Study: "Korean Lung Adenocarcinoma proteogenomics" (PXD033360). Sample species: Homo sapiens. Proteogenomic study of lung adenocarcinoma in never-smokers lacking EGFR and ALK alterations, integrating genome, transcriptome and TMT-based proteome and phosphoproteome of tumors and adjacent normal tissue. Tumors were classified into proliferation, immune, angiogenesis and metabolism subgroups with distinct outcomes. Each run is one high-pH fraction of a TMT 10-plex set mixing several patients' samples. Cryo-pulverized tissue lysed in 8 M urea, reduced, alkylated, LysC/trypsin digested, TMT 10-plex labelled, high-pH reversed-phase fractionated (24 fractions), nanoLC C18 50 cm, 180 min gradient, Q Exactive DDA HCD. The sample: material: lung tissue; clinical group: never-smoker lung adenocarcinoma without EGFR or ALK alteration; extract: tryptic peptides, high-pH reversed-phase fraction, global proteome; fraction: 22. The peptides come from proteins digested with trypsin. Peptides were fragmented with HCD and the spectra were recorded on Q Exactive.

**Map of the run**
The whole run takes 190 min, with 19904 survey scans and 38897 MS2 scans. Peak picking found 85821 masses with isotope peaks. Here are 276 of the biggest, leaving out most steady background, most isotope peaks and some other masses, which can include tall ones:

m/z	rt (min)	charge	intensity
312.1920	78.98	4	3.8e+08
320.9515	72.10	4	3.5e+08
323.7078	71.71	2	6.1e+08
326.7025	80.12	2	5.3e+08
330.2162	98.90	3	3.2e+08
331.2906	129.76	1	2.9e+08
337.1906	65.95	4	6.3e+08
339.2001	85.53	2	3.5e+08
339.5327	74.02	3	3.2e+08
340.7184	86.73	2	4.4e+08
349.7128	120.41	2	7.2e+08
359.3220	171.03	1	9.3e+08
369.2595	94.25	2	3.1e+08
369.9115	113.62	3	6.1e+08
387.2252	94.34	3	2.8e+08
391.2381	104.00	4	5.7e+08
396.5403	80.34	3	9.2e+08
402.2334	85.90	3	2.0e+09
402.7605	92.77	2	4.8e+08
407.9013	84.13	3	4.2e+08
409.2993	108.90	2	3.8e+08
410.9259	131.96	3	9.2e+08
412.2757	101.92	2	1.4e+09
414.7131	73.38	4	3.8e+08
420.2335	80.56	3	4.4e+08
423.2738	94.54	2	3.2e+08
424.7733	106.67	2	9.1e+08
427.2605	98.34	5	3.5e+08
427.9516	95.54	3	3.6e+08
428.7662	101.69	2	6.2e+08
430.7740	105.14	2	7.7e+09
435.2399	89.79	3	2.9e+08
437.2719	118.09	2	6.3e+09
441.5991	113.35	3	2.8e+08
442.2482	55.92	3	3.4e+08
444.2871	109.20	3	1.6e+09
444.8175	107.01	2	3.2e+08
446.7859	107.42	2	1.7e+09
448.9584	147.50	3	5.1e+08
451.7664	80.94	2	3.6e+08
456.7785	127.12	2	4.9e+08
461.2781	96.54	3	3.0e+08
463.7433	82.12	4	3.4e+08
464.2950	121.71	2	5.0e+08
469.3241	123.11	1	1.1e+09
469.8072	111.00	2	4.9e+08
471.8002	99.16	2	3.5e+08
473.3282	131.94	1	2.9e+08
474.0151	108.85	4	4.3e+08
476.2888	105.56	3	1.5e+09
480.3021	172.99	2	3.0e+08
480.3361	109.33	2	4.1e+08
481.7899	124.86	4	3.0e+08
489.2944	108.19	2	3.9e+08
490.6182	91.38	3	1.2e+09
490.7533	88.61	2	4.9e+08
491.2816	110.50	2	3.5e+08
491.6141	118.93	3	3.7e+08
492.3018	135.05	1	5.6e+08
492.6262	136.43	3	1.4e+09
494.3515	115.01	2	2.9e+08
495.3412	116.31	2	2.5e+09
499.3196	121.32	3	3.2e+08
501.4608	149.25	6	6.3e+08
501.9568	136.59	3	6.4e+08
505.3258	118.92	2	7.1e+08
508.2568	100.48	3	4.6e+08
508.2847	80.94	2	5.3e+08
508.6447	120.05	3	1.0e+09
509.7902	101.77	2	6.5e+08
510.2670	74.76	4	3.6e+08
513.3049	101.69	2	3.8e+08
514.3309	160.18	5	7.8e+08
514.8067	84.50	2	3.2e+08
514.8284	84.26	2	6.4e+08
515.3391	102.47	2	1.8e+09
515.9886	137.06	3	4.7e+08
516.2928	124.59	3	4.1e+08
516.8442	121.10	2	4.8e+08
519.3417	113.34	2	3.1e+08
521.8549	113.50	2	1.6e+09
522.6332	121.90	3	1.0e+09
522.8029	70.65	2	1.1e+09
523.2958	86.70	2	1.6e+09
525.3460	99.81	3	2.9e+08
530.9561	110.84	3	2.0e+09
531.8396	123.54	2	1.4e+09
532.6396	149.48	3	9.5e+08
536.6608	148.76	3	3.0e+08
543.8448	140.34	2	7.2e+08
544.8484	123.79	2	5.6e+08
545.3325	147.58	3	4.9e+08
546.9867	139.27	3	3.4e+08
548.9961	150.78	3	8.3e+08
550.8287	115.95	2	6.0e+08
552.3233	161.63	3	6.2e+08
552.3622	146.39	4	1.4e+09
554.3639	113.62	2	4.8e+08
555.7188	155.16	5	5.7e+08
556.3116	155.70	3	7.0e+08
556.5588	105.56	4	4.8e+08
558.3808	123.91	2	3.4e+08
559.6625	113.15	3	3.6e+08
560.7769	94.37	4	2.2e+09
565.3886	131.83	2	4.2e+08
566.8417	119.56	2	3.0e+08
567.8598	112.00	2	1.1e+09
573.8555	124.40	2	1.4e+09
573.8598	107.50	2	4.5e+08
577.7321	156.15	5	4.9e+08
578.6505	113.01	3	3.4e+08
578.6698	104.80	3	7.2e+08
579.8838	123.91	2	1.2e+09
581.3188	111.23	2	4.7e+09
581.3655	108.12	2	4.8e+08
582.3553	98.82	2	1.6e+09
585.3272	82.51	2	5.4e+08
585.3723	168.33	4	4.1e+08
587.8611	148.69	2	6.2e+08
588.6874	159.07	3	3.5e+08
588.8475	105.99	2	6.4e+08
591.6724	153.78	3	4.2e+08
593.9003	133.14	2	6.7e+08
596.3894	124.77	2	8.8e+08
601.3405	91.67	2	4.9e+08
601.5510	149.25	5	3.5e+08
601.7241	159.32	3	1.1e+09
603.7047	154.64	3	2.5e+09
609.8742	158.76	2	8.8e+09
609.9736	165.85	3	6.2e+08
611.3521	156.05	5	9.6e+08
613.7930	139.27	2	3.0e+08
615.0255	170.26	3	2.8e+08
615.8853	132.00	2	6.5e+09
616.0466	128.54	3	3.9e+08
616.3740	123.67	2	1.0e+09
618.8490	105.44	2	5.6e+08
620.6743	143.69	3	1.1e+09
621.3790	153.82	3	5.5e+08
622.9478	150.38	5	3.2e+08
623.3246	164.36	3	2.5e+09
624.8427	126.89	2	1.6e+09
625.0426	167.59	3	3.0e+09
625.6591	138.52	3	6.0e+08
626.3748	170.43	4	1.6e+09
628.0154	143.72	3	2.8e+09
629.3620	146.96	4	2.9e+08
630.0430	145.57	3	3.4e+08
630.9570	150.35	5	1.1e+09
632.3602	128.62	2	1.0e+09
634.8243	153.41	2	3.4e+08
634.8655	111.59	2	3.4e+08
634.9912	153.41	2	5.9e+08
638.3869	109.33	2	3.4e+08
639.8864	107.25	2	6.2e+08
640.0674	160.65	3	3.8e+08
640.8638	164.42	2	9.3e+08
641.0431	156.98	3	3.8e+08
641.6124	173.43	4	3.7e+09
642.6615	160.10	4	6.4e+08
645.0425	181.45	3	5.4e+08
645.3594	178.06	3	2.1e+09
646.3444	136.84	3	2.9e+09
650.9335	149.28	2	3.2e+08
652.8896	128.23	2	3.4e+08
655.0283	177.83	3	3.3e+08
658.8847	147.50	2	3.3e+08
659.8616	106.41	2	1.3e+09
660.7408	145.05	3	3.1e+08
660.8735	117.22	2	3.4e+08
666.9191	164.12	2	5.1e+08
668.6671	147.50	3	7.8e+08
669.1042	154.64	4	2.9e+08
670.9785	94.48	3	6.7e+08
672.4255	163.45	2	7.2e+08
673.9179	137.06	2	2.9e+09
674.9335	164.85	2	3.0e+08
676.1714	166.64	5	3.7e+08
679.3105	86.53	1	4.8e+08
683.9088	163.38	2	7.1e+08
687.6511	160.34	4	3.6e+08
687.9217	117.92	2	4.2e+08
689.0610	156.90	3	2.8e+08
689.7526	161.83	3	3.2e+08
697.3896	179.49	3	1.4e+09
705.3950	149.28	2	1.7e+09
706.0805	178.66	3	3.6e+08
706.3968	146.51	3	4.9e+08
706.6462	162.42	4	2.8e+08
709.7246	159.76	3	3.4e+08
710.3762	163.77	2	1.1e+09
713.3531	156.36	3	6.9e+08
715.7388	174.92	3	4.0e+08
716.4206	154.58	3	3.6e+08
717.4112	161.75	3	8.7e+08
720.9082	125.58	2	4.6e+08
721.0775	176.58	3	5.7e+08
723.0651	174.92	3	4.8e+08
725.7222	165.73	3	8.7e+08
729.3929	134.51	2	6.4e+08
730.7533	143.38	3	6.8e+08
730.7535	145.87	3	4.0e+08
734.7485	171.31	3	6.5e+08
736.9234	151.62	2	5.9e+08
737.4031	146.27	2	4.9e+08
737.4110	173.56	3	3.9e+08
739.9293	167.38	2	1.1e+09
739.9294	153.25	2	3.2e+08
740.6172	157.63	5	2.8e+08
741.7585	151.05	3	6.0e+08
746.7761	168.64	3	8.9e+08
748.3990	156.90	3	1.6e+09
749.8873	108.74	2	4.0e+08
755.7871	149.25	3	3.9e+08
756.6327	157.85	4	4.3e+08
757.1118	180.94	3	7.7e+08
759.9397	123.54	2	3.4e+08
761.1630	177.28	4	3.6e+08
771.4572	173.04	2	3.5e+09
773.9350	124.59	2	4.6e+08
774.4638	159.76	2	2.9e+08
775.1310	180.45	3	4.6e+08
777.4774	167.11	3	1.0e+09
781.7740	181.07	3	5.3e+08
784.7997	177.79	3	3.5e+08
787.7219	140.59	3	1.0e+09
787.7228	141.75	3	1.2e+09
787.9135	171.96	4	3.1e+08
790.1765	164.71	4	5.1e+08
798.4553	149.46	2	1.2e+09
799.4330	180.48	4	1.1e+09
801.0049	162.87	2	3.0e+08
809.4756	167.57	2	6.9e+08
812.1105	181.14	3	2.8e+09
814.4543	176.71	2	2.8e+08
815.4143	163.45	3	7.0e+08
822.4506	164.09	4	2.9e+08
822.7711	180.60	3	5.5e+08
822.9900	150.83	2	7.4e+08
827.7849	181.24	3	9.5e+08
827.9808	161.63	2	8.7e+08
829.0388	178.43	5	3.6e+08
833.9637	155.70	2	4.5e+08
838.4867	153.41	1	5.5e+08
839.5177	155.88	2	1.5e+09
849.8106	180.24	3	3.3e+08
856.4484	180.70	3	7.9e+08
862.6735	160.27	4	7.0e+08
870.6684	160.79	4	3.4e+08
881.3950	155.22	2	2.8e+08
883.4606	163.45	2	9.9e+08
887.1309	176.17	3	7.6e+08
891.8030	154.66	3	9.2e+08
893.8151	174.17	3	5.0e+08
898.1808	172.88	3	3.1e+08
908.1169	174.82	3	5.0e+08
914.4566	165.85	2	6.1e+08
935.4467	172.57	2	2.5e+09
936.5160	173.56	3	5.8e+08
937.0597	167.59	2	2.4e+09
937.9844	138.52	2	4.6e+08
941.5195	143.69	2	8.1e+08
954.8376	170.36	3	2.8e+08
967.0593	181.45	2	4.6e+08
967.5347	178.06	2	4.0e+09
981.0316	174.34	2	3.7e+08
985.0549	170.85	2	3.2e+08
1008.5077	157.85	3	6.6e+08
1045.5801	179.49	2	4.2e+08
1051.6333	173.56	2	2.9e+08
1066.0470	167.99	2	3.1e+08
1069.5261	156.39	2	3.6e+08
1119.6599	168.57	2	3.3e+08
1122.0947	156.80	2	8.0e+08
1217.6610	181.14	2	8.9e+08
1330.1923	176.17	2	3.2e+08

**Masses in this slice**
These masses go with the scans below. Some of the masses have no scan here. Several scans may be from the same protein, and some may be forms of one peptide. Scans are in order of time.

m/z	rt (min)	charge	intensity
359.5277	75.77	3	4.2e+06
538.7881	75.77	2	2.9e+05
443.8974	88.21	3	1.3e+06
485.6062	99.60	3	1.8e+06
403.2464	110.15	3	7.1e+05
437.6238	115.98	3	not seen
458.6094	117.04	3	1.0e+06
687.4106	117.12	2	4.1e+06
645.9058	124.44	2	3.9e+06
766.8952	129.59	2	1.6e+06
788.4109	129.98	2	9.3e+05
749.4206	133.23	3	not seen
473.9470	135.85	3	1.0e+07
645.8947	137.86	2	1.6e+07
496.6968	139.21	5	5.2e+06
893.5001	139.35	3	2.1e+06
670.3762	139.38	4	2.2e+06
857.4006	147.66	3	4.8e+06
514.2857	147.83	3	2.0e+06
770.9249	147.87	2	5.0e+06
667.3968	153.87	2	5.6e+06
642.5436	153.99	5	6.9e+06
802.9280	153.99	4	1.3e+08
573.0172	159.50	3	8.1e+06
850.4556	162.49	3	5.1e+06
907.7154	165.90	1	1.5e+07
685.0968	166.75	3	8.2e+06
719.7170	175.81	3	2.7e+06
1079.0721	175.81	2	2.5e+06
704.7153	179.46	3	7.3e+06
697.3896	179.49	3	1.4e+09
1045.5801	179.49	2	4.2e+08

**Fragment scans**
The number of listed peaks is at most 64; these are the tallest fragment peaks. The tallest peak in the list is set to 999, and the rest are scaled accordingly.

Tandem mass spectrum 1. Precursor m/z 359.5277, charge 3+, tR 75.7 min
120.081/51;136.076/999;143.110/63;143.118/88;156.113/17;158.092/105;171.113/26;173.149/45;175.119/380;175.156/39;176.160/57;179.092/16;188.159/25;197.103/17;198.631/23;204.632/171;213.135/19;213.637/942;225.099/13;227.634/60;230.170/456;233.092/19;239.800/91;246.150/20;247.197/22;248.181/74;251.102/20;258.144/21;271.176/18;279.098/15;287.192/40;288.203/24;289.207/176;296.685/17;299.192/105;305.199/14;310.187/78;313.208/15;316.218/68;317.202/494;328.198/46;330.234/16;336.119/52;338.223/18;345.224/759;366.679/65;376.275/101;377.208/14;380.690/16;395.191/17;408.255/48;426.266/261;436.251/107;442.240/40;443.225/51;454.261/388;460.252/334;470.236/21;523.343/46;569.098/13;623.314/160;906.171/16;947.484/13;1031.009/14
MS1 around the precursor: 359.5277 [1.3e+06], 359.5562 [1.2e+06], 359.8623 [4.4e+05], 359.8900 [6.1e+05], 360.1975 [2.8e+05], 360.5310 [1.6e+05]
Putative IDs:
- (tmt)-SHYDGIR [secure]
Protein: Striatin-4 (STRN4, Q9NRL3)
Fragment ions: 136.076 immonium Y, 345.224 y_3, 317.202 b_1, 230.170 tag ion, 454.261 b_2, 175.119 y_1, 460.252 y_4, 426.266 a_2, 289.207 a_1, 623.314 y_5, 436.251 b_2-H2O, 158.092 y_1-NH3, 143.118 GI-CO internal, 366.679 b_4²⁺, 227.634 b_2²⁺, 336.119 YDG internal, 443.225 y_4-NH3, 328.198 y_3-NH3, 442.240 y_4-H2O, 171.113 GI internal, 288.203 y_2, 251.102 YD-CO internal, 271.176 y_2-NH3, 395.191 b_5²⁺, 380.690 y_6²⁺, 279.098 YD internal

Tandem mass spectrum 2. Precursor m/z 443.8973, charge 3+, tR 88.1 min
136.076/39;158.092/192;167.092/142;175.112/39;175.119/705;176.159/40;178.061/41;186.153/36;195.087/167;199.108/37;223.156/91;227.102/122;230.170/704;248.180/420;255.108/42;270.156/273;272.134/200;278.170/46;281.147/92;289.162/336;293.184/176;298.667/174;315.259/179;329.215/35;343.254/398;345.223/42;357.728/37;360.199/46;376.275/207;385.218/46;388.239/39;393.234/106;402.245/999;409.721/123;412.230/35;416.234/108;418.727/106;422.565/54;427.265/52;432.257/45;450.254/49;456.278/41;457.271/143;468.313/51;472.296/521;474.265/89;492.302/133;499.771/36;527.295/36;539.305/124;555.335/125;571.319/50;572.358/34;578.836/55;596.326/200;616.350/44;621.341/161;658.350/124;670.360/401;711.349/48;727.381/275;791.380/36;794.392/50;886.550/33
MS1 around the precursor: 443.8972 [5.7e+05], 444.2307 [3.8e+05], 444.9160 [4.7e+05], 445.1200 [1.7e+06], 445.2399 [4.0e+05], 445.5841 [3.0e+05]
Putative IDs:
- (tmt)-LEM(ox)DGHLNR [secure]
Protein: 45 kDa calcium-binding protein (SDF4, Q9BRK5)
Fragment ions: 402.245 y_3, 175.119 y_1, 230.170 tag ion, 472.296 b_2, 670.360 b_4-CH4SO, 343.254 b_1, 289.162 y_2, 727.381 b_5-CH4SO, 270.156 y_4²⁺, 596.326 y_5, 272.134 y_2-NH3, 158.092 y_1-NH3, 315.259 a_1, 298.667 y_5²⁺, 195.087 GH internal, 167.092 GH-CO internal, 555.335 b_3-CH4SO, 539.305 y_4, 422.565 p-CH4SO³⁺, 794.392 y_7-CH4SO, 711.349 y_6, 385.218 y_3-NH3, 791.380 b_5

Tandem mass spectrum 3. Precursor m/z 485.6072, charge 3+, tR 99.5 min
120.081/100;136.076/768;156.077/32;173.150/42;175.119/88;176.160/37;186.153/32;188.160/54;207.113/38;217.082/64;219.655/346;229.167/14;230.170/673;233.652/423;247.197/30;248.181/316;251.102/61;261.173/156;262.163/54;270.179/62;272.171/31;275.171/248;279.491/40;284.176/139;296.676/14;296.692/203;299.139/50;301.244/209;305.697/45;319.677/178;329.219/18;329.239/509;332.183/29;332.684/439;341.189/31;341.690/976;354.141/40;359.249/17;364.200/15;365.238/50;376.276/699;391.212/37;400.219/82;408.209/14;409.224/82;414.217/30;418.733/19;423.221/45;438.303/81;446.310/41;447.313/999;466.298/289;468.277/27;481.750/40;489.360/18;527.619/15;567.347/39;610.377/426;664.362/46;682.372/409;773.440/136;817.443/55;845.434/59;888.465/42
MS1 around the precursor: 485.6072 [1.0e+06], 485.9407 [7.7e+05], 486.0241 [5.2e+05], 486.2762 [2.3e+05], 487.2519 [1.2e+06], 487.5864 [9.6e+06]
Putative IDs:
- (tmt)-VHTDYYAK(tmt) [secure]
Protein: RNA polymerase II subunit A C-terminal domain phosphatase (CTDP1, Q9Y5B0)
Fragment ions: 447.313 y_2, 341.690 b_4²⁺, 136.076 immonium Y, 376.276 y_1, 230.170 tag ion, 329.239 b_1, 332.684 b_4-H2O²⁺, 610.377 y_3, 233.652 b_2²⁺, 682.372 b_4, 466.298 b_2, 275.171 b_3-H2O²⁺, 301.244 a_1, 284.176 b_3²⁺, 773.440 y_4, 438.303 a_2, 217.082 TD internal, 845.434 b_5, 817.443 a_5, 664.362 b_4-H2O, 423.221 b_5²⁺, 888.465 y_5, 354.141 HTD internal, 567.347 b_3, 414.217 b_5-H2O²⁺, 359.249 y_1-NH3

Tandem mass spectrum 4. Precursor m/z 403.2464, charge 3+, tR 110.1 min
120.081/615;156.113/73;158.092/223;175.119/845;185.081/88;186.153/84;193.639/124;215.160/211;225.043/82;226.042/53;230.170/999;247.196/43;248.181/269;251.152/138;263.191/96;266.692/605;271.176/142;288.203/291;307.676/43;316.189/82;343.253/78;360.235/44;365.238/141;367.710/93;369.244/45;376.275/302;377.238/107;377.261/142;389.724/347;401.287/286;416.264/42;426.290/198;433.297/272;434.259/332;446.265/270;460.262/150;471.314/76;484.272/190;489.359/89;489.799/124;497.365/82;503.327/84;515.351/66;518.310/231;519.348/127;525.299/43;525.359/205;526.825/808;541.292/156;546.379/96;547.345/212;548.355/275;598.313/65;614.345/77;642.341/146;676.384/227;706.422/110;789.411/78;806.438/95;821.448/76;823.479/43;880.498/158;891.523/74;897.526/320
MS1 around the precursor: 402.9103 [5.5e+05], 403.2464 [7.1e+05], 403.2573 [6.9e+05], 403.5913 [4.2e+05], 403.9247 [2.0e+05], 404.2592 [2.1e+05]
Putative IDs:
- (tmt)-RDGTFLIR at M+1 [secure]
Protein: Phosphatidylinositol 3-kinase regulatory subunit beta (PIK3R2, O00459)
Fragment ions: 230.170 tag ion, 175.119 y_1, 120.081 immonium F, 288.203 y_2, 401.287 y_3, 548.355 y_4, 158.092 y_1-NH3, 484.272 b_2-NH3, 541.292 b_3-NH3, 460.262 b_6²⁺, 642.341 b_4-NH3, 271.176 y_2-NH3, 251.152 b_2²⁺, 193.639 b_1²⁺, 706.422 y_6, 806.438 b_5, 789.411 b_5-NH3, 821.448 y_7

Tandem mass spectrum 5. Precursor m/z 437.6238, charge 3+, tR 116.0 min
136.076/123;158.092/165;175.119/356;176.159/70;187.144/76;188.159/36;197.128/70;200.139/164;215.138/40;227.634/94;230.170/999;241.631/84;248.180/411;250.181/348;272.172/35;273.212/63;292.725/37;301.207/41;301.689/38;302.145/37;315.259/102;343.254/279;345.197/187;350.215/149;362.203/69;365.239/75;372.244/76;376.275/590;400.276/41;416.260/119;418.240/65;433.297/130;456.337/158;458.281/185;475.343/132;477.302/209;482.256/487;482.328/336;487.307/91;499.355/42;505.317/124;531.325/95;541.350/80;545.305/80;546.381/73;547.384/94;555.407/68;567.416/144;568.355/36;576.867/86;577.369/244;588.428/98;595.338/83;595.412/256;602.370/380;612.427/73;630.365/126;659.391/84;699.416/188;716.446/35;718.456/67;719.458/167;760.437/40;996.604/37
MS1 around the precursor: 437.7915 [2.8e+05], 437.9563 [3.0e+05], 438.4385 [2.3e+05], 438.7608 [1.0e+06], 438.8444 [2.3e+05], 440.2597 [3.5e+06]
Putative IDs:
- (tmt)-LRLPPEK(tmt) [secure]
Protein: 3-ketoacyl-CoA thiolase, peroxisomal (ACAA1, P09110)
Fragment ions: 230.170 tag ion, 376.275 y_1, 602.370 y_3, 250.181 b_2²⁺, 482.328 b_2-NH3, 343.254 b_1, 595.412 b_3-NH3, 699.416 y_4, 350.215 y_4²⁺, 505.317 y_2, 315.259 a_1, 487.307 y_2-H2O, 499.355 b_2, 301.689 y_3²⁺

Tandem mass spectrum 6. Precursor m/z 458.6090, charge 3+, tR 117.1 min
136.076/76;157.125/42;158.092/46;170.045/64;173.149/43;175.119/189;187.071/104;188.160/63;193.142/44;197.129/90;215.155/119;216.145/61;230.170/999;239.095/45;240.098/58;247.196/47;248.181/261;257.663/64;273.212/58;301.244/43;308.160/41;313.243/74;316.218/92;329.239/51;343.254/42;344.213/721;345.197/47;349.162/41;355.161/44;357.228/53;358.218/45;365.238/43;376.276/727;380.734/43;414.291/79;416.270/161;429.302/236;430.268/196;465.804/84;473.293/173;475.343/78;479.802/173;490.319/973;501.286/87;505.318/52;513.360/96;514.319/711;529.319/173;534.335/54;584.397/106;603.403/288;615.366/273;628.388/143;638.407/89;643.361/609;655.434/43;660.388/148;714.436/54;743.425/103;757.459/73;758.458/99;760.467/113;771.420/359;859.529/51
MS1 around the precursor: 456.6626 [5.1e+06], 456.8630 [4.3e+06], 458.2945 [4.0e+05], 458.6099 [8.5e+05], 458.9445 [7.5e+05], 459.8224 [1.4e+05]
Putative IDs:
- (tmt)-NIGEQLNK(tmt) [probable]
Protein: TRAF family member-associated NF-kappa-B activator (TANK, Q92844)
Fragment ions: 230.170 tag ion, 490.319 y_2, 376.276 y_1, 344.213 b_1, 514.319 b_3, 643.361 b_4, 771.420 b_5, 603.403 y_3, 615.366 a_4, 429.302 a_2, 473.293 y_2-NH3, 187.071 GE internal, 743.425 a_5, 316.218 a_1, 714.436 y_4-NH3

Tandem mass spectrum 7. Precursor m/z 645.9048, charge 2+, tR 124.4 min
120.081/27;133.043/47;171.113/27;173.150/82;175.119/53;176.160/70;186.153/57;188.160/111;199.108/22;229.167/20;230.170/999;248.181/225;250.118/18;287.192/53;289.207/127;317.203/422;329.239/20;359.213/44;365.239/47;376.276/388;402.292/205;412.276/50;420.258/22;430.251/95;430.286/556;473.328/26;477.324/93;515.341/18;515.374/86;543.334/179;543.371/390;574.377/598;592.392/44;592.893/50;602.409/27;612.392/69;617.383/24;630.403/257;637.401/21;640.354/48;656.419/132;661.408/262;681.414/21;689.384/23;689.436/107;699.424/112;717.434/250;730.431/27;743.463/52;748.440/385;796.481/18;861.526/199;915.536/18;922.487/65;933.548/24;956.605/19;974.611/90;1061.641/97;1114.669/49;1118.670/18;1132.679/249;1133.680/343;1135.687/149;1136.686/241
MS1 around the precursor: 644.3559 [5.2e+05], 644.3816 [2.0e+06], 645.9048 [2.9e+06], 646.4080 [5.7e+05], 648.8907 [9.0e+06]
Putative IDs:
- (tmt)-SLLSSPTK(tmt) [secure]
Protein: A-kinase anchor protein 1, mitochondrial (AKAP1, Q92667)
Fragment ions: 230.170 tag ion, 574.377 y_3, 430.286 b_2, 317.203 b_1, 543.371 b_3, 376.276 y_1, 748.440 y_5, 661.408 y_4, 630.403 b_4, 717.434 b_5, 402.292 a_2, 861.526 y_6, 289.207 a_1, 699.424 b_5-H2O, 689.436 a_5, 477.324 y_2, 974.611 y_7, 515.374 a_3, 612.392 b_4-H2O, 412.276 b_2-H2O, 171.113 PT-CO internal, 602.409 a_4, 730.431 y_5-H2O, 199.108 PT internal, 956.605 y_7-H2O, 796.481 b_6-H2O, 915.536 b_7

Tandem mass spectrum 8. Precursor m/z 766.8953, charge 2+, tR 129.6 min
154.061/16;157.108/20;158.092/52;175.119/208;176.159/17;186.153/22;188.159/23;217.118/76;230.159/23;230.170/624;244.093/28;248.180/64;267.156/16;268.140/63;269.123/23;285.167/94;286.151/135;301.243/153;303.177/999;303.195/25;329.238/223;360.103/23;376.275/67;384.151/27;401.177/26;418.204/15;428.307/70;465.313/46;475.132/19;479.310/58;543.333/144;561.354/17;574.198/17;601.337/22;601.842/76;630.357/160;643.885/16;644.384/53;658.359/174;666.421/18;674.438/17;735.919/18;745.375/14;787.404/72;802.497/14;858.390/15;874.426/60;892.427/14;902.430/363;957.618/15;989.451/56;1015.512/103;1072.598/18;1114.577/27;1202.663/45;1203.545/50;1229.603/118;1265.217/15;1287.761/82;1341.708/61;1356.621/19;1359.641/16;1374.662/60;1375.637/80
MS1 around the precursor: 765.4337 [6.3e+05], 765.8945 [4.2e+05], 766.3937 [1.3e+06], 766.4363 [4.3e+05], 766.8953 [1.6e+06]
Putative IDs:
- (tmt)-VVDDEDLVDQR at M+1 [secure]
Protein: Coiled-coil domain-containing protein 80 (CCDC80, Q76M96)
Fragment ions: 303.177 y_2, 230.170 tag ion, 902.430 b_6, 329.238 b_1, 175.119 y_1, 658.359 b_4, 630.357 y_5, 301.243 a_1, 543.333 b_3, 286.151 y_2-NH3, 1229.603 b_9, 1015.512 b_7, 285.167 y_2-H2O, 787.404 b_5, 428.307 b_2, 874.426 y_7, 989.451 y_8, 158.092 y_1-NH3, 1203.545 y_10, 244.093 DQ internal, 1114.577 b_8, 401.177 y_3-NH3, 360.103 DDE internal, 157.108 y_1-H2O, 475.132 DDED internal, 418.204 y_3

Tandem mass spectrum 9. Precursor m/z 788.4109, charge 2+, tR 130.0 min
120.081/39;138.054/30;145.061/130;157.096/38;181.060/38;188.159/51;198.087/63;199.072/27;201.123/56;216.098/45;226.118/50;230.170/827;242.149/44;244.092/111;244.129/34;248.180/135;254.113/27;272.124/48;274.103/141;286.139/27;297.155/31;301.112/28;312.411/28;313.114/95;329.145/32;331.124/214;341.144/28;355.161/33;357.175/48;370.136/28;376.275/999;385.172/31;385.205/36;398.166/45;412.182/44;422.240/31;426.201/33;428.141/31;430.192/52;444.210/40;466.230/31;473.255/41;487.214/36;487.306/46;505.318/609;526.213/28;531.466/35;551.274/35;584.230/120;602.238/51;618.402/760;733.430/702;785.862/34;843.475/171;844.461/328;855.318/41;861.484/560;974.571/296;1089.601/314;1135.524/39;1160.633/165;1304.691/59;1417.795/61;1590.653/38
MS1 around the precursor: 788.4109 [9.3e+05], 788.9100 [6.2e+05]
Putative IDs:
- GDVGSADIQDLEK(tmt) [probable]
Protein: Signal recognition particle receptor subunit beta (SRPRB, Q9Y5M8)
Fragment ions: 376.275 y_1, 230.170 tag ion, 618.402 y_3, 733.430 y_4, 505.318 y_2, 861.484 y_5, 844.461 y_5-NH3, 1089.601 y_7, 974.571 y_6, 331.124 GSAD internal, 843.475 y_5-H2O, 1160.633 y_8, 274.103 SAD internal, 145.061 a_2, 584.230 b_7-H2O, 244.092 QD internal, 198.087 GSA-H2O internal, 1304.691 y_10, 602.238 b_7, 272.124 b_3, 357.175 DIQ internal, 487.306 y_2-H2O, 216.098 GSA internal, 398.166 b_5-H2O, 242.149 IQ internal, 157.096 VG internal, 487.214 b_6, 244.129 a_3, 329.145 b_4, 254.113 b_3-H2O

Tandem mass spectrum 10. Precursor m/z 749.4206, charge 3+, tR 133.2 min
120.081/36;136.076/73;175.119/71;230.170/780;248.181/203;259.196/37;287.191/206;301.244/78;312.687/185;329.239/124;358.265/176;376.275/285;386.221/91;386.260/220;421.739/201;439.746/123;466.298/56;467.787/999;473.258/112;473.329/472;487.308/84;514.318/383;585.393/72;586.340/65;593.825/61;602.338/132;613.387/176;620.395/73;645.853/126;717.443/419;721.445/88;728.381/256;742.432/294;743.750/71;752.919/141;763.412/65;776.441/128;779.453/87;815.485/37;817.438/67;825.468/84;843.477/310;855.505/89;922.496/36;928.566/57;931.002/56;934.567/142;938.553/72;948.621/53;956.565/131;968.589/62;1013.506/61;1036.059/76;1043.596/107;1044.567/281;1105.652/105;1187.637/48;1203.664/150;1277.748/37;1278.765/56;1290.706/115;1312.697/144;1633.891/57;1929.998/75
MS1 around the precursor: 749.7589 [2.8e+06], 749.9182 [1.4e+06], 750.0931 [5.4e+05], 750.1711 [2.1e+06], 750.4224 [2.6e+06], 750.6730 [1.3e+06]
Putative IDs:
- (tmt)-GVQVETISPGDGRTFPK(tmt) [secure]
Protein: Peptidyl-prolyl cis-trans isomerase FKBP1A (FKBP1A, P62942)
Fragment ions: 467.787 y_6²⁺, 230.170 tag ion, 473.329 y_2, 514.318 b_3, 843.477 b_6, 742.432 b_5, 376.275 y_1, 386.260 b_2, 287.191 b_1, 358.265 a_2, 613.387 b_4, 1203.664 y_9, 1312.697 b_11, 934.567 y_6, 752.919 y_12²⁺, 602.338 y_9²⁺, 956.565 b_7, 645.853 y_10²⁺, 1290.706 y_10, 1043.596 b_8, 721.445 y_4, 825.468 b_6-H2O, 620.395 y_3, 938.553 b_7-H2O, 585.393 a_4, 743.750 p-NH3³⁺, 817.438 y_13²⁺, 763.412 b_13²⁺, 593.825 y_9-NH3²⁺, 928.566 a_7, 931.002 y_15²⁺, 259.196 a_1, 815.485 a_6, 120.081 immonium F, 922.496 y_15-NH3²⁺

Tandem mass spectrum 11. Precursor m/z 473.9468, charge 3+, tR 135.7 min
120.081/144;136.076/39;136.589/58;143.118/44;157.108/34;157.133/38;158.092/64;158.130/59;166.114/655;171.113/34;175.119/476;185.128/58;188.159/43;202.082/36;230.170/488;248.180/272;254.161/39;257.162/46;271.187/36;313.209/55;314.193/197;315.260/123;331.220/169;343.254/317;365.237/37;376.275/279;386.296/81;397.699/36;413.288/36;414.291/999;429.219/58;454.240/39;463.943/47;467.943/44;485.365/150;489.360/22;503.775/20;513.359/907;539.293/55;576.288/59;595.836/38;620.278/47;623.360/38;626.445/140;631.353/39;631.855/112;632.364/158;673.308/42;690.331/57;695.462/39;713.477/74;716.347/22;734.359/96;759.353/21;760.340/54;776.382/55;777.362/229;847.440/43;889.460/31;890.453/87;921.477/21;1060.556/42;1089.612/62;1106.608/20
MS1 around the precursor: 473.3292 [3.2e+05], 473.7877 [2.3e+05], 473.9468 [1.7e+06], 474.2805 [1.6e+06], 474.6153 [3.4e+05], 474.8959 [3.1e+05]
Putative IDs:
- (tmt)-LAVISNFDRR [secure]
Protein: Haloacid dehalogenase-like hydrolase domain-containing protein 3 (HDHD3, Q9BSH5)
Fragment ions: 414.291 b_2, 513.359 b_3, 166.114 y_2²⁺, 230.170 tag ion, 175.119 y_1, 343.254 b_1, 777.362 y_6-NH3, 314.193 y_2-NH3, 331.220 y_2, 485.365 a_3, 120.081 immonium F, 626.445 b_4, 315.260 a_1, 890.453 y_7-NH3, 386.296 a_2, 713.477 b_5, 158.092 y_1-NH3, 1089.612 b_8, 576.288 y_4-NH3, 429.219 y_3-NH3, 690.331 y_5-NH3, 776.382 y_6-H2O, 313.209 y_2-H2O, 539.293 y_9²⁺, 467.943 p-H2O³⁺, 143.118 AV-CO internal, 1060.556 y_9-NH3, 695.462 b_5-H2O, 454.240 y_7²⁺, 623.360 b_9²⁺, 202.082 SN internal, 397.699 y_6²⁺, 171.113 AV internal, 157.108 y_1-H2O, 889.460 y_7-H2O, 503.775 y_8²⁺

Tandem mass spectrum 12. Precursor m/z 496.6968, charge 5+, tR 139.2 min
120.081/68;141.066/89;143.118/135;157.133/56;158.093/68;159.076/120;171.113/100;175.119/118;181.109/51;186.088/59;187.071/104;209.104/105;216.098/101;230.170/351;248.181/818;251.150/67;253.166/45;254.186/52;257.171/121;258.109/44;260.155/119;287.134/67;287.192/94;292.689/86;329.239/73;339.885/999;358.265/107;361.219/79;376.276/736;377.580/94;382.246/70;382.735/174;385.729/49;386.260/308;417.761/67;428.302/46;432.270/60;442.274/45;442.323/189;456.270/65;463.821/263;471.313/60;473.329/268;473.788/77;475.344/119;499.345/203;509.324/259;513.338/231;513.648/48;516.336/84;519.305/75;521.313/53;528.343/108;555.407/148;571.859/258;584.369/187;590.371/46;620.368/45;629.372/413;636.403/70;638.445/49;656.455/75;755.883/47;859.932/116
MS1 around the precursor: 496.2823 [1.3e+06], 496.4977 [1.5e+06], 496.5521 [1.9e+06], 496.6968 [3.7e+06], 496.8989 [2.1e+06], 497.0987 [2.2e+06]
Putative IDs:
- (tmt)-GVLHQVM(ox)VLDSEALRIPK(tmt) [secure]
Protein: DnaJ homolog subfamily C member 11 (DNAJC11, Q9NVH1)
Fragment ions: 376.276 y_1, 629.372 y_9²⁺, 230.170 tag ion, 386.260 b_2, 473.329 y_2, 463.821 y_6²⁺, 571.859 y_8²⁺, 499.345 b_3, 382.735 b_5²⁺, 528.343 y_7²⁺, 358.265 a_2, 287.192 b_1, 636.403 b_4, 251.150 LH internal, 432.270 b_6²⁺, 428.302 y_5²⁺, 620.368 y_9-H2O²⁺

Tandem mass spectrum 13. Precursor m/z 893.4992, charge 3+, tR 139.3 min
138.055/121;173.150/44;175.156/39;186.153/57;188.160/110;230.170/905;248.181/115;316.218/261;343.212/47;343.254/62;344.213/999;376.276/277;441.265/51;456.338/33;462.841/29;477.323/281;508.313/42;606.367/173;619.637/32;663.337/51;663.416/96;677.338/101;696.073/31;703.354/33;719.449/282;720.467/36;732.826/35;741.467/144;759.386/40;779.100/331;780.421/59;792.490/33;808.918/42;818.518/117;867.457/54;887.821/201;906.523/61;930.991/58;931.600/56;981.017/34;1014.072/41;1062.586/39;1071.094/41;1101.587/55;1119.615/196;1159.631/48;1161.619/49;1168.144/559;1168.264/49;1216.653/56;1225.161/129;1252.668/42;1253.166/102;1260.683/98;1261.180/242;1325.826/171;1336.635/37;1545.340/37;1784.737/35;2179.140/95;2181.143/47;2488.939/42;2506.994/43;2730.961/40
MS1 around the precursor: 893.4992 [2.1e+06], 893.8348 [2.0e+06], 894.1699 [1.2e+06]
Putative IDs:
- (tmt)-NPPNQSSNERPPSLLVIETK(tmt) [secure]
Protein: U2 snRNP-associated SURP motif-containing protein (U2SURP, O15042)
Fragment ions: 344.213 b_1, 230.170 tag ion, 1168.144 y_19²⁺, 779.100 y_19³⁺, 719.449 y_4, 477.323 y_2, 376.276 y_1, 316.218 a_1, 887.821 p-NH3³⁺, 1119.615 y_18²⁺, 606.367 y_3, 1325.826 y_10, 741.467 y_11²⁺, 818.518 y_5, 677.338 b_10²⁺, 663.416 y_10²⁺, 906.523 y_14²⁺, 780.421 b_5, 930.991 b_15²⁺, 931.600 y_6, 1101.587 b_18²⁺, 867.457 b_6, 441.265 b_2, 1159.631 y_19-NH3²⁺, 508.313 PPSLL internal, 1071.094 y_17²⁺, 1014.072 y_16²⁺, 1062.586 y_17-NH3²⁺, 1336.635 b_10-NH3

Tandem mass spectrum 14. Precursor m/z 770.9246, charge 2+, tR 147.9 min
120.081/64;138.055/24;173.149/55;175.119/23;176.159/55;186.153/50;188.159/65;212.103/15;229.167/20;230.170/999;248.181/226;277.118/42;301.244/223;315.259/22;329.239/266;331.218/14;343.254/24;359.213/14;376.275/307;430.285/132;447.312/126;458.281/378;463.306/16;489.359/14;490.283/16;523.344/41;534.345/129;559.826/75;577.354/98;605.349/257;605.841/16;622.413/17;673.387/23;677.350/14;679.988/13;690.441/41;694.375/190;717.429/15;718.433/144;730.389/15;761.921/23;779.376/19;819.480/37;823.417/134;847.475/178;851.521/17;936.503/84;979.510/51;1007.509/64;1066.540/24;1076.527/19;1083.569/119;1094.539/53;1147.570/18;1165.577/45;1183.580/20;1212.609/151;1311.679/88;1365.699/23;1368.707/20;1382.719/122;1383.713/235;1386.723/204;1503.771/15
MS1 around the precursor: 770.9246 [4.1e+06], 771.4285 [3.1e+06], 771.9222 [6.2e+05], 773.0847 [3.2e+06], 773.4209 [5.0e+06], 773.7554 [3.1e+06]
Putative IDs:
- (tmt)-VEFLEC(cam)SAK(tmt) [secure]
Protein: Signal recognition particle receptor subunit beta (SRPRB, Q9Y5M8)
Fragment ions: 230.170 tag ion, 458.281 b_2, 376.275 y_1, 329.239 b_1, 605.349 b_3, 301.244 a_1, 694.375 y_4, 847.475 b_5, 1212.609 y_8, 718.433 b_4, 823.417 y_5, 430.285 a_2, 534.345 y_3, 447.312 y_2, 1083.569 y_7, 577.354 a_3, 936.503 y_6, 120.081 immonium F, 1007.509 b_6, 1094.539 b_7, 979.510 a_6, 1165.577 b_8, 277.118 EF internal, 690.441 a_4, 819.480 a_5, 1066.540 y_7-NH3, 761.921 p-H2O²⁺, 1076.527 b_7-H2O, 1147.570 b_8-H2O, 677.350 y_4-NH3

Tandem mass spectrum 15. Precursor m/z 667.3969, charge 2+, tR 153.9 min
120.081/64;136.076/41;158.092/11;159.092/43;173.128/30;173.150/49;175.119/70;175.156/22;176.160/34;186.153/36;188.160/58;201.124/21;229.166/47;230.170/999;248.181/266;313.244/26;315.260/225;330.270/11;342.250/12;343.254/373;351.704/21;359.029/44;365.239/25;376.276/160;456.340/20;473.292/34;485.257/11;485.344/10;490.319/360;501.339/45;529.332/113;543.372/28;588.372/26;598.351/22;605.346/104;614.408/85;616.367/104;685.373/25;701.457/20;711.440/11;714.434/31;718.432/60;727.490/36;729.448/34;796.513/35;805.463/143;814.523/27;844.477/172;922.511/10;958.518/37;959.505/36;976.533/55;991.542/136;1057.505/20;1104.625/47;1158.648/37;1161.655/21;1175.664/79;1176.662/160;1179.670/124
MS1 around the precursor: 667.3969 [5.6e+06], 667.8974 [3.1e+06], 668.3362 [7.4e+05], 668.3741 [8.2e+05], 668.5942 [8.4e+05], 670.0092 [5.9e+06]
Putative IDs:
- (tmt)-LWSLDNK(tmt) [secure]
Protein: Striatin-4 (STRN4, Q9NRL3)
Fragment ions: 230.170 tag ion, 343.254 b_1, 490.319 y_2, 315.260 a_1, 844.477 b_5, 376.276 y_1, 805.463 y_5, 991.542 y_6, 529.332 b_2, 605.346 y_3, 616.367 b_3, 718.432 y_4, 501.339 a_2, 159.092 immonium W, 958.518 b_6, 729.448 b_4, 473.292 y_2-NH3, 173.128 SL-CO internal, 588.372 a_3, 598.351 b_3-H2O, 201.124 SL internal, 701.457 a_4, 711.440 b_4-H2O

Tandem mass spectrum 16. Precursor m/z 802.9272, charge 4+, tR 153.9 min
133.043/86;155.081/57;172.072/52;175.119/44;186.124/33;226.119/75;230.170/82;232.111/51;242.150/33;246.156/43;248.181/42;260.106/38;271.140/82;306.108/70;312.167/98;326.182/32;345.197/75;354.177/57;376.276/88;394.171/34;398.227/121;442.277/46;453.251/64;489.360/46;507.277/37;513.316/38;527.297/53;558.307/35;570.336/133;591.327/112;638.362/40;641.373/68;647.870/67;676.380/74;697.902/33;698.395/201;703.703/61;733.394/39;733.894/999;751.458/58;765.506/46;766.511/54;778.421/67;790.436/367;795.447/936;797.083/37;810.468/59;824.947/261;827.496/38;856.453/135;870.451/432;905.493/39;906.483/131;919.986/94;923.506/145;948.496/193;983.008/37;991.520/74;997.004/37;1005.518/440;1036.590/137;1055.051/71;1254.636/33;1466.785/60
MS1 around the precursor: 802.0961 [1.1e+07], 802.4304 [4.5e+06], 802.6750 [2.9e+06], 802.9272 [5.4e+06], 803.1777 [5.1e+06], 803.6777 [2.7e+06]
Putative IDs:
- (tmt)-DVNLRPEQLGDIC(cam)VGNVLQPGAGAIM(ox)AR [secure]
Protein: 3-ketoacyl-CoA thiolase, peroxisomal (ACAA1, P09110)
Fragment ions: 733.894 b_11²⁺, 795.447 y_9-CH4SO, 1005.518 b_16²⁺, 870.451 b_13²⁺, 790.436 b_12²⁺, 698.395 y_8-CH4SO, 948.496 b_15²⁺, 923.506 y_10-CH4SO, 1036.590 y_11-CH4SO, 570.336 y_6-CH4SO, 591.327 b_8²⁺, 919.986 b_14²⁺, 133.043 immonium C(cam), 230.170 tag ion, 271.140 VGN internal, 345.197 b_1, 226.119 QP internal, 676.380 b_10²⁺, 1055.051 b_17²⁺, 641.373 y_7-CH4SO, 647.870 b_9²⁺, 1466.785 b_11, 810.468 b_5-NH3, 354.177 QPGA internal, 155.081 PG internal, 527.297 b_7²⁺, 172.072 GN internal, 232.111 C(cam)V-CO internal, 442.277 y_4-CH4SO, 175.119 y_1, 246.156 y_2, 827.496 b_5, 260.106 C(cam)V internal, 513.316 y_5-CH4SO, 997.004 b_16-NH3²⁺, 558.307 b_3, 242.150 QL internal

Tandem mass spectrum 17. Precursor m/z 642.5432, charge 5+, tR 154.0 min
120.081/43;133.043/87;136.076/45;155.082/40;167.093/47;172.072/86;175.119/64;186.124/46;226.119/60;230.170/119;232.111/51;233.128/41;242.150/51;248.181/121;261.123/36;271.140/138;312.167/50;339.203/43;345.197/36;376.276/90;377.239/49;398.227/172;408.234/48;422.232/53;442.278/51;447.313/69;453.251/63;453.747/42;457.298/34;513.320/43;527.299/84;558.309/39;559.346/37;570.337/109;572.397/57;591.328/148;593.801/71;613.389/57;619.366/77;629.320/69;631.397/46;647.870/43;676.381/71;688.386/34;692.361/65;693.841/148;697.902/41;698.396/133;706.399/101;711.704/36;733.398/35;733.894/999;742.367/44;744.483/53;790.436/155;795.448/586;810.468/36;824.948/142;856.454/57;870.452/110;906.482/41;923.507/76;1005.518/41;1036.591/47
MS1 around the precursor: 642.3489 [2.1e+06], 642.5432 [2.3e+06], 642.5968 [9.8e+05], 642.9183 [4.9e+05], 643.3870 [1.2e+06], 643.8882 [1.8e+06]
Same neutral mass as scan 16, in a different charge state and at about the same time. The peaks in common include scan 16's b_8²⁺, b_9²⁺, b_10²⁺, b_11²⁺, b_12²⁺, b_13²⁺, b_16²⁺ and y_1.
Putative IDs:
- (tmt)-DVNLRPEQLGDIC(cam)VGNVLQPGAGAIM(ox)AR [probable]
Protein: 3-ketoacyl-CoA thiolase, peroxisomal (ACAA1, P09110)
Fragment ions: 733.894 b_11²⁺, 795.448 y_9-CH4SO, 790.436 b_12²⁺, 591.328 b_8²⁺, 271.140 VGN internal, 698.396 y_8-CH4SO, 230.170 tag ion, 870.452 b_13²⁺, 570.337 y_6-CH4SO, 133.043 immonium C(cam), 527.299 b_7²⁺, 923.507 y_10-CH4SO, 676.381 b_10²⁺, 175.119 y_1, 226.119 PGA internal, 242.150 GAI internal, 442.278 y_4-CH4SO, 1036.591 y_11-CH4SO, 339.203 LQP internal, 647.870 b_9²⁺, 1005.518 b_16²⁺, 558.309 b_3, 345.197 b_1, 810.468 b_5-NH3

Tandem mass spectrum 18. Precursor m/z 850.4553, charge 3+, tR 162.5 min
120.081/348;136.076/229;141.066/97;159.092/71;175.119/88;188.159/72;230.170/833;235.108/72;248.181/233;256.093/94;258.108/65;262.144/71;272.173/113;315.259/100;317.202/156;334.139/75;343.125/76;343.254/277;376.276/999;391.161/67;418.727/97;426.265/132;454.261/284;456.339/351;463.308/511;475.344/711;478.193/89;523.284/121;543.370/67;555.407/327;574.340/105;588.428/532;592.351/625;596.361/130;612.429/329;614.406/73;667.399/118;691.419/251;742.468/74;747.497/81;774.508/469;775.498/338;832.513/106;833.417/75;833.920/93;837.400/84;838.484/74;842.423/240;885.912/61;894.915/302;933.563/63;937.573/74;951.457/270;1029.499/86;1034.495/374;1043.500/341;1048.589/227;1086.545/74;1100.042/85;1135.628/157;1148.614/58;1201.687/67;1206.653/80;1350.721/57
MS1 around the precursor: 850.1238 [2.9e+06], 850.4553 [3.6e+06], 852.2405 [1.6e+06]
Putative IDs:
- (tmt)-LLVGYGTDSASGM(ox)DYWIVK(tmt) [probable]
Protein: Dipeptidyl peptidase 1 (CTSC, P53634)
Fragment ions: 376.276 y_1, 230.170 tag ion, 475.344 y_2, 588.428 y_3, 774.508 y_4, 456.339 b_2, 775.498 b_5, 612.429 b_4, 555.407 b_3, 343.254 b_1, 136.076 immonium Y, 1048.589 b_8, 1135.628 b_9, 832.513 b_6, 315.259 a_1, 747.497 a_5, 1206.653 b_10, 937.573 y_5, 159.092 immonium W, 933.563 b_7, 1350.721 b_12

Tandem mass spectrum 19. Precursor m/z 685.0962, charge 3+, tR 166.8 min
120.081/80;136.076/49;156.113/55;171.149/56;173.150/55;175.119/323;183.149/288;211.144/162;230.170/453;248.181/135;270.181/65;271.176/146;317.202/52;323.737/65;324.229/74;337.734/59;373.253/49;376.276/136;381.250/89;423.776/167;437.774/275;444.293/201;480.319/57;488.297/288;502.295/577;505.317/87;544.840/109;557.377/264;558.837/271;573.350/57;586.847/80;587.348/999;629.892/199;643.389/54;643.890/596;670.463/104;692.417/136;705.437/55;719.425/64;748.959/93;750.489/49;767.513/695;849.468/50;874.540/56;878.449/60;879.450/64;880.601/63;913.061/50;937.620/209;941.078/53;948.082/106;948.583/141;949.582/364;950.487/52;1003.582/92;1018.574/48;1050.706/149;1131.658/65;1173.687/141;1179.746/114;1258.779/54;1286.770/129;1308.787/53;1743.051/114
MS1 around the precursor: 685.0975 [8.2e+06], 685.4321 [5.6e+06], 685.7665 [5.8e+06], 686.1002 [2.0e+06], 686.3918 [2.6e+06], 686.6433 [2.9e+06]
Putative IDs:
- (tmt)-SK(tmt)AEELGLPILGVLR [secure]
Protein: 3-ketoacyl-CoA thiolase, peroxisomal (ACAA1, P09110)
Fragment ions: 587.348 b_7²⁺, 767.513 y_7, 643.890 b_8²⁺, 502.295 b_5²⁺, 230.170 tag ion, 175.119 y_1, 183.149 LP-CO internal, 437.774 b_4²⁺, 558.837 b_6²⁺, 557.377 y_5, 937.620 y_9, 444.293 y_4, 211.144 LP internal, 1050.706 y_10, 271.176 y_2-NH3, 1173.687 b_7, 692.417 b_9²⁺, 1286.770 b_8, 1179.746 y_11, 670.463 y_6, 748.959 b_10²⁺, 1003.582 b_5, 381.250 LGLP internal, 324.229 LPI internal, 270.181 LGV internal, 880.601 y_8, 337.734 b_2²⁺, 480.319 PILGV internal, 874.540 b_4, 1258.779 a_8, 1308.787 y_12, 317.202 b_1, 373.253 b_3²⁺, 750.489 y_7-NH3

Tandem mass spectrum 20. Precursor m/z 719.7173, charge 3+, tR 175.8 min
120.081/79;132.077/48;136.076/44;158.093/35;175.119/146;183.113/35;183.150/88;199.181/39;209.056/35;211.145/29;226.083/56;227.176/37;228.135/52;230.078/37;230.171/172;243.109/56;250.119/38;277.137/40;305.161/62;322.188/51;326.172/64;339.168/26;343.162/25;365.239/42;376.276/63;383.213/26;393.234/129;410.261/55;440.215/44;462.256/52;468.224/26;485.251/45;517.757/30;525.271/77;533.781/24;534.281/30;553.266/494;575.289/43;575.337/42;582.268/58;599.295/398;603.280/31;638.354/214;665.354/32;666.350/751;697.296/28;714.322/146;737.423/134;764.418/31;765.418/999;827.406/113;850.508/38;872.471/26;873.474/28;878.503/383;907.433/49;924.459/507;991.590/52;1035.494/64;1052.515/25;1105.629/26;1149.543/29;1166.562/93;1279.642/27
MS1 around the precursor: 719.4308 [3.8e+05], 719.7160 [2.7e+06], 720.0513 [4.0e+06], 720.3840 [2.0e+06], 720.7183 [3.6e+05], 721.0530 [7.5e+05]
Putative IDs:
- (tmt)-YC(cam)LVILNQPLDNYFR [secure]
Protein: Thiamine pyrophosphokinase 1 (TPK1, Q9H3S4)
Fragment ions: 765.418 b_4, 666.350 b_3, 924.459 y_7, 553.266 b_2, 599.295 y_4, 878.503 b_5, 638.354 a_3, 230.171 tag ion, 714.322 y_5, 175.119 y_1, 737.423 a_4, 393.234 b_1, 827.406 y_6, 1166.562 y_9, 183.150 PL-CO internal, 120.081 immonium F, 525.271 a_2, 326.172 PLD internal, 1035.494 y_8-NH3, 305.161 y_2-NH3, 582.268 y_4-NH3, 243.109 NQ internal, 228.135 LN internal, 991.590 b_6, 322.188 y_2, 907.433 y_7-NH3, 485.251 y_3, 136.076 immonium Y, 440.215 PLDN internal, 365.239 a_1, 199.181 IL-CO internal, 850.508 a_5, 227.176 IL internal, 230.078 DN internal, 158.093 y_1-NH3, 603.280 PLDNY internal, 517.757 y_8-H2O²⁺, 1149.543 y_9-NH3, 211.145 PL internal, 697.296 y_5-NH3, 1279.642 y_10, 1105.629 b_7, 468.224 y_3-NH3, 343.162 LDN internal, 1052.515 y_8

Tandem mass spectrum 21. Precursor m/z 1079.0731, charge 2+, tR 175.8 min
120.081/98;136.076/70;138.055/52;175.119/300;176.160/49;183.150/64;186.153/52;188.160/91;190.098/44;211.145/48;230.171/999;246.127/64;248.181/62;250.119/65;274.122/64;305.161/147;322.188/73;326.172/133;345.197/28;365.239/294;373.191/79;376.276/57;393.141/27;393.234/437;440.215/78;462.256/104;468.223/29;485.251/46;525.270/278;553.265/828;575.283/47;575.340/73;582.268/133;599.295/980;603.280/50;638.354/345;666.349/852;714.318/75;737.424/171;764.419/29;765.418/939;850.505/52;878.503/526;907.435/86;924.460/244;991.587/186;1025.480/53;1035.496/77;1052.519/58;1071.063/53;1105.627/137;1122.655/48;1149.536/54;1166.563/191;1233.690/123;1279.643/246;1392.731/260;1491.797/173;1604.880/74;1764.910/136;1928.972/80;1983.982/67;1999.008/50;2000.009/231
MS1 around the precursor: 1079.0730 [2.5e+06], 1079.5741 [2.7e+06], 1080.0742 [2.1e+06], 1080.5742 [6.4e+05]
Same neutral mass as scan 20, in a different charge state and at about the same time. The peaks in common include scan 20's y_2, y_3, y_4, y_5, y_7, y_8, y_9 and y_10.
Putative IDs:
- (tmt)-YC(cam)LVILNQPLDNYFR [secure]
Protein: Thiamine pyrophosphokinase 1 (TPK1, Q9H3S4)
Fragment ions: 230.171 tag ion, 599.295 y_4, 765.418 b_4, 666.349 b_3, 553.265 b_2, 878.503 b_5, 393.234 b_1, 638.354 a_3, 175.119 y_1, 365.239 a_1, 525.270 a_2, 1392.731 y_11, 1279.643 y_10, 924.460 y_7, 1166.563 y_9, 991.587 b_6, 1491.797 y_12, 737.424 a_4, 305.161 y_2-NH3, 1105.627 b_7, 1764.910 y_14, 582.268 y_4-NH3, 326.172 PLD internal, 1233.690 b_8, 120.081 immonium F, 907.435 y_7-NH3, 373.191 C(cam)LV internal, 440.215 PLDN internal, 1035.496 y_8-NH3, 714.318 y_5, 1604.880 y_13, 322.188 y_2, 136.076 immonium Y, 274.122 C(cam)L internal, 246.127 C(cam)L-CO internal, 183.150 PL-CO internal, 1052.519 y_8, 1149.536 y_9-NH3, 850.505 a_5, 603.280 PLDNY internal, 211.145 PL internal, 485.251 y_3, 468.223 y_3-NH3, 393.141 DNY internal

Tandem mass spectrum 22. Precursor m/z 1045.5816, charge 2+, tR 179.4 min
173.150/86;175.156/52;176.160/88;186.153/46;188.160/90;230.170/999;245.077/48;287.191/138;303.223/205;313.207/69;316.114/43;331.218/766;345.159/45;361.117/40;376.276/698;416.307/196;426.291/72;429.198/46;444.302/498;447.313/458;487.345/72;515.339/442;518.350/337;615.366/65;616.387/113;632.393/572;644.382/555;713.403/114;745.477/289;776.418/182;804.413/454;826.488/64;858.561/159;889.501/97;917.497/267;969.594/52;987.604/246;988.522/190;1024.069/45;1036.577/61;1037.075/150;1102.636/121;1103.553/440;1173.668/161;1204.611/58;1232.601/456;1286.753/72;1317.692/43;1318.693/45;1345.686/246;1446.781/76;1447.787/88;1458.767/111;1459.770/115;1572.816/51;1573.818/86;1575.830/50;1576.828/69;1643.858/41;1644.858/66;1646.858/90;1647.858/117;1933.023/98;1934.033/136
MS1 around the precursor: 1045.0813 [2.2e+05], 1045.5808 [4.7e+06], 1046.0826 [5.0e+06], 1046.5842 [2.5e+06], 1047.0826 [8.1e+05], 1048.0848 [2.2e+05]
Putative IDs:
- (tmt)-TIAEC(cam)LADELINAAK(tmt) [secure]
Protein: Small ribosomal subunit protein uS7 (RPS5, P46782)
Fragment ions: 230.170 tag ion, 331.218 b_1, 376.276 y_1, 632.393 y_4, 644.382 b_4, 444.302 b_2, 447.313 y_2, 1232.601 b_9, 804.413 b_5, 515.339 b_3, 1103.553 b_8, 518.350 y_3, 745.477 y_5, 917.497 b_6, 987.604 y_7, 1345.686 b_10, 303.223 a_1, 416.307 a_2, 776.418 a_5, 1173.668 y_9, 858.561 y_6, 1037.075 p-NH3²⁺, 1102.636 y_8, 1647.858 y_13 isotope, 1459.770 b_11 isotope, 616.387 a_4, 1458.767 b_11, 889.501 a_6, 1646.858 y_13, 1447.787 y_11 isotope, 1573.818 b_12 isotope, 1446.781 y_11, 1286.753 y_10, 426.291 b_2-H2O, 487.345 a_3, 1576.828 y_12 isotope, 1644.858 b_13 isotope, 615.366 y_4-NH3, 1036.577 p-H2O²⁺, 1204.611 a_9, 969.594 y_7-H2O, 1572.816 b_12, 1575.830 y_12, 245.077 DE internal, 429.198 LADE internal, 345.159 C(cam)LA internal, 1318.693 a_10 isotope, 316.114 ADE internal, 1317.692 a_10, 1643.858 b_13, 361.117 AEC(cam) internal

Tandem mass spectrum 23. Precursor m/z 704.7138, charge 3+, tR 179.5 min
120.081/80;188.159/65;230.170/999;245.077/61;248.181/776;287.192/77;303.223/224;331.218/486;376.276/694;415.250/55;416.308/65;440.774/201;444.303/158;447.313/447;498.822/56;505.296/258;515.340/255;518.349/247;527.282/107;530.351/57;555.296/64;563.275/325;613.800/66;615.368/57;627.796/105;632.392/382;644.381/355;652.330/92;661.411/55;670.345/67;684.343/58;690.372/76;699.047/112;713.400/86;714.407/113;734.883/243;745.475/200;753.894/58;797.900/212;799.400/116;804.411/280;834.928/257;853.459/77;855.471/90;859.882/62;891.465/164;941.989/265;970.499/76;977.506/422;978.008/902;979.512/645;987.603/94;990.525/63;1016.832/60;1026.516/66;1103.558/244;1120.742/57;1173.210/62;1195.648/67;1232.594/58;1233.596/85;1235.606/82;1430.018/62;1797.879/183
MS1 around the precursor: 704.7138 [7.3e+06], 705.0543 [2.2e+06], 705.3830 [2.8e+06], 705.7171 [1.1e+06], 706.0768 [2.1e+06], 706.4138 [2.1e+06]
Putative IDs: no reliable match

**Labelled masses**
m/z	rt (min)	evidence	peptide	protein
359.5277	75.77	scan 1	(tmt)-SHYDGIR	STRN4
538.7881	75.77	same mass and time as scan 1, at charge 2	(tmt)-SHYDGIR	STRN4
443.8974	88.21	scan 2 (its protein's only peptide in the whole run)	(tmt)-LEM(ox)DGHLNR	SDF4 (rests on one peptide)
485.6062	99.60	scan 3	(tmt)-VHTDYYAK(tmt)	CTDP1
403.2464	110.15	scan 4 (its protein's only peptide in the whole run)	(tmt)-RDGTFLIR at M+1	PIK3R2 (rests on one peptide)
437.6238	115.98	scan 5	(tmt)-LRLPPEK(tmt)	ACAA1
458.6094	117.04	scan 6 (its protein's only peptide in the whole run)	(tmt)-NIGEQLNK(tmt)	TANK (rests on one peptide)
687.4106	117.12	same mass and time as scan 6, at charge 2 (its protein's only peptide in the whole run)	(tmt)-NIGEQLNK(tmt)	TANK (rests on one peptide)
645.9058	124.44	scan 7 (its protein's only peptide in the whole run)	(tmt)-SLLSSPTK(tmt)	AKAP1 (rests on one peptide)
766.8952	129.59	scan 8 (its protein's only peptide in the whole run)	(tmt)-VVDDEDLVDQR at M+1	CCDC80 (rests on one peptide)
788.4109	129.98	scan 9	GDVGSADIQDLEK(tmt)	SRPRB
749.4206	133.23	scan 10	(tmt)-GVQVETISPGDGRTFPK(tmt)	FKBP1A
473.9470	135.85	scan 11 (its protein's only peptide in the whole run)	(tmt)-LAVISNFDRR	HDHD3 (rests on one peptide)
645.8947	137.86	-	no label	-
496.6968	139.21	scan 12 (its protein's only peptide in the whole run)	(tmt)-GVLHQVM(ox)VLDSEALRIPK(tmt)	DNAJC11 (rests on one peptide)
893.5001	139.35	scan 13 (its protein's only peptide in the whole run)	(tmt)-NPPNQSSNERPPSLLVIETK(tmt)	U2SURP (rests on one peptide)
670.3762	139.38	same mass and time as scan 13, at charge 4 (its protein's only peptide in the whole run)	(tmt)-NPPNQSSNERPPSLLVIETK(tmt)	U2SURP (rests on one peptide)
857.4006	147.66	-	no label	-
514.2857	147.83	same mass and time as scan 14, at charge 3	(tmt)-VEFLEC(cam)SAK(tmt)	SRPRB
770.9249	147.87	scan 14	(tmt)-VEFLEC(cam)SAK(tmt)	SRPRB
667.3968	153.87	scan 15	(tmt)-LWSLDNK(tmt)	STRN4
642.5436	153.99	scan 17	(tmt)-DVNLRPEQLGDIC(cam)VGNVLQPGAGAIM(ox)AR	ACAA1
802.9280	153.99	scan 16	(tmt)-DVNLRPEQLGDIC(cam)VGNVLQPGAGAIM(ox)AR	ACAA1
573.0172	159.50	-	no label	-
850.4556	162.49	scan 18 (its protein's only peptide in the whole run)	(tmt)-LLVGYGTDSASGM(ox)DYWIVK(tmt)	CTSC (rests on one peptide)
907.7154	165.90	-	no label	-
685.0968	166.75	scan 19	(tmt)-SK(tmt)AEELGLPILGVLR	ACAA1
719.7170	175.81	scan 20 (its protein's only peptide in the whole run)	(tmt)-YC(cam)LVILNQPLDNYFR	TPK1 (rests on one peptide)
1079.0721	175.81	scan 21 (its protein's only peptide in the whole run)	(tmt)-YC(cam)LVILNQPLDNYFR	TPK1 (rests on one peptide)
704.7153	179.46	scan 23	no label	-
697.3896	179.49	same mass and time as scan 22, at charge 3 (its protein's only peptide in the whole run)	(tmt)-TIAEC(cam)LADELINAAK(tmt)	RPS5 (rests on one peptide)
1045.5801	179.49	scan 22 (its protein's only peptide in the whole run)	(tmt)-TIAEC(cam)LADELINAAK(tmt)	RPS5 (rests on one peptide)

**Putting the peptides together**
- Scans 1 and 15: 2 peptides of Striatin-4 (STRN4, Q9NRL3). These scans cover residues 436-442 and 705-711 of its 753 residues.
- Scans 5, 16, 17 and 19: 3 peptides of 3-ketoacyl-CoA thiolase, peroxisomal (ACAA1, P09110). These scans cover residues 75-102, 291-305 and 359-365 of its 424 residues.
- Scans 9 and 14: 2 peptides of Signal recognition particle receptor subunit beta (SRPRB, Q9Y5M8). These scans cover residues 241-249 and 253-265 of its 271 residues.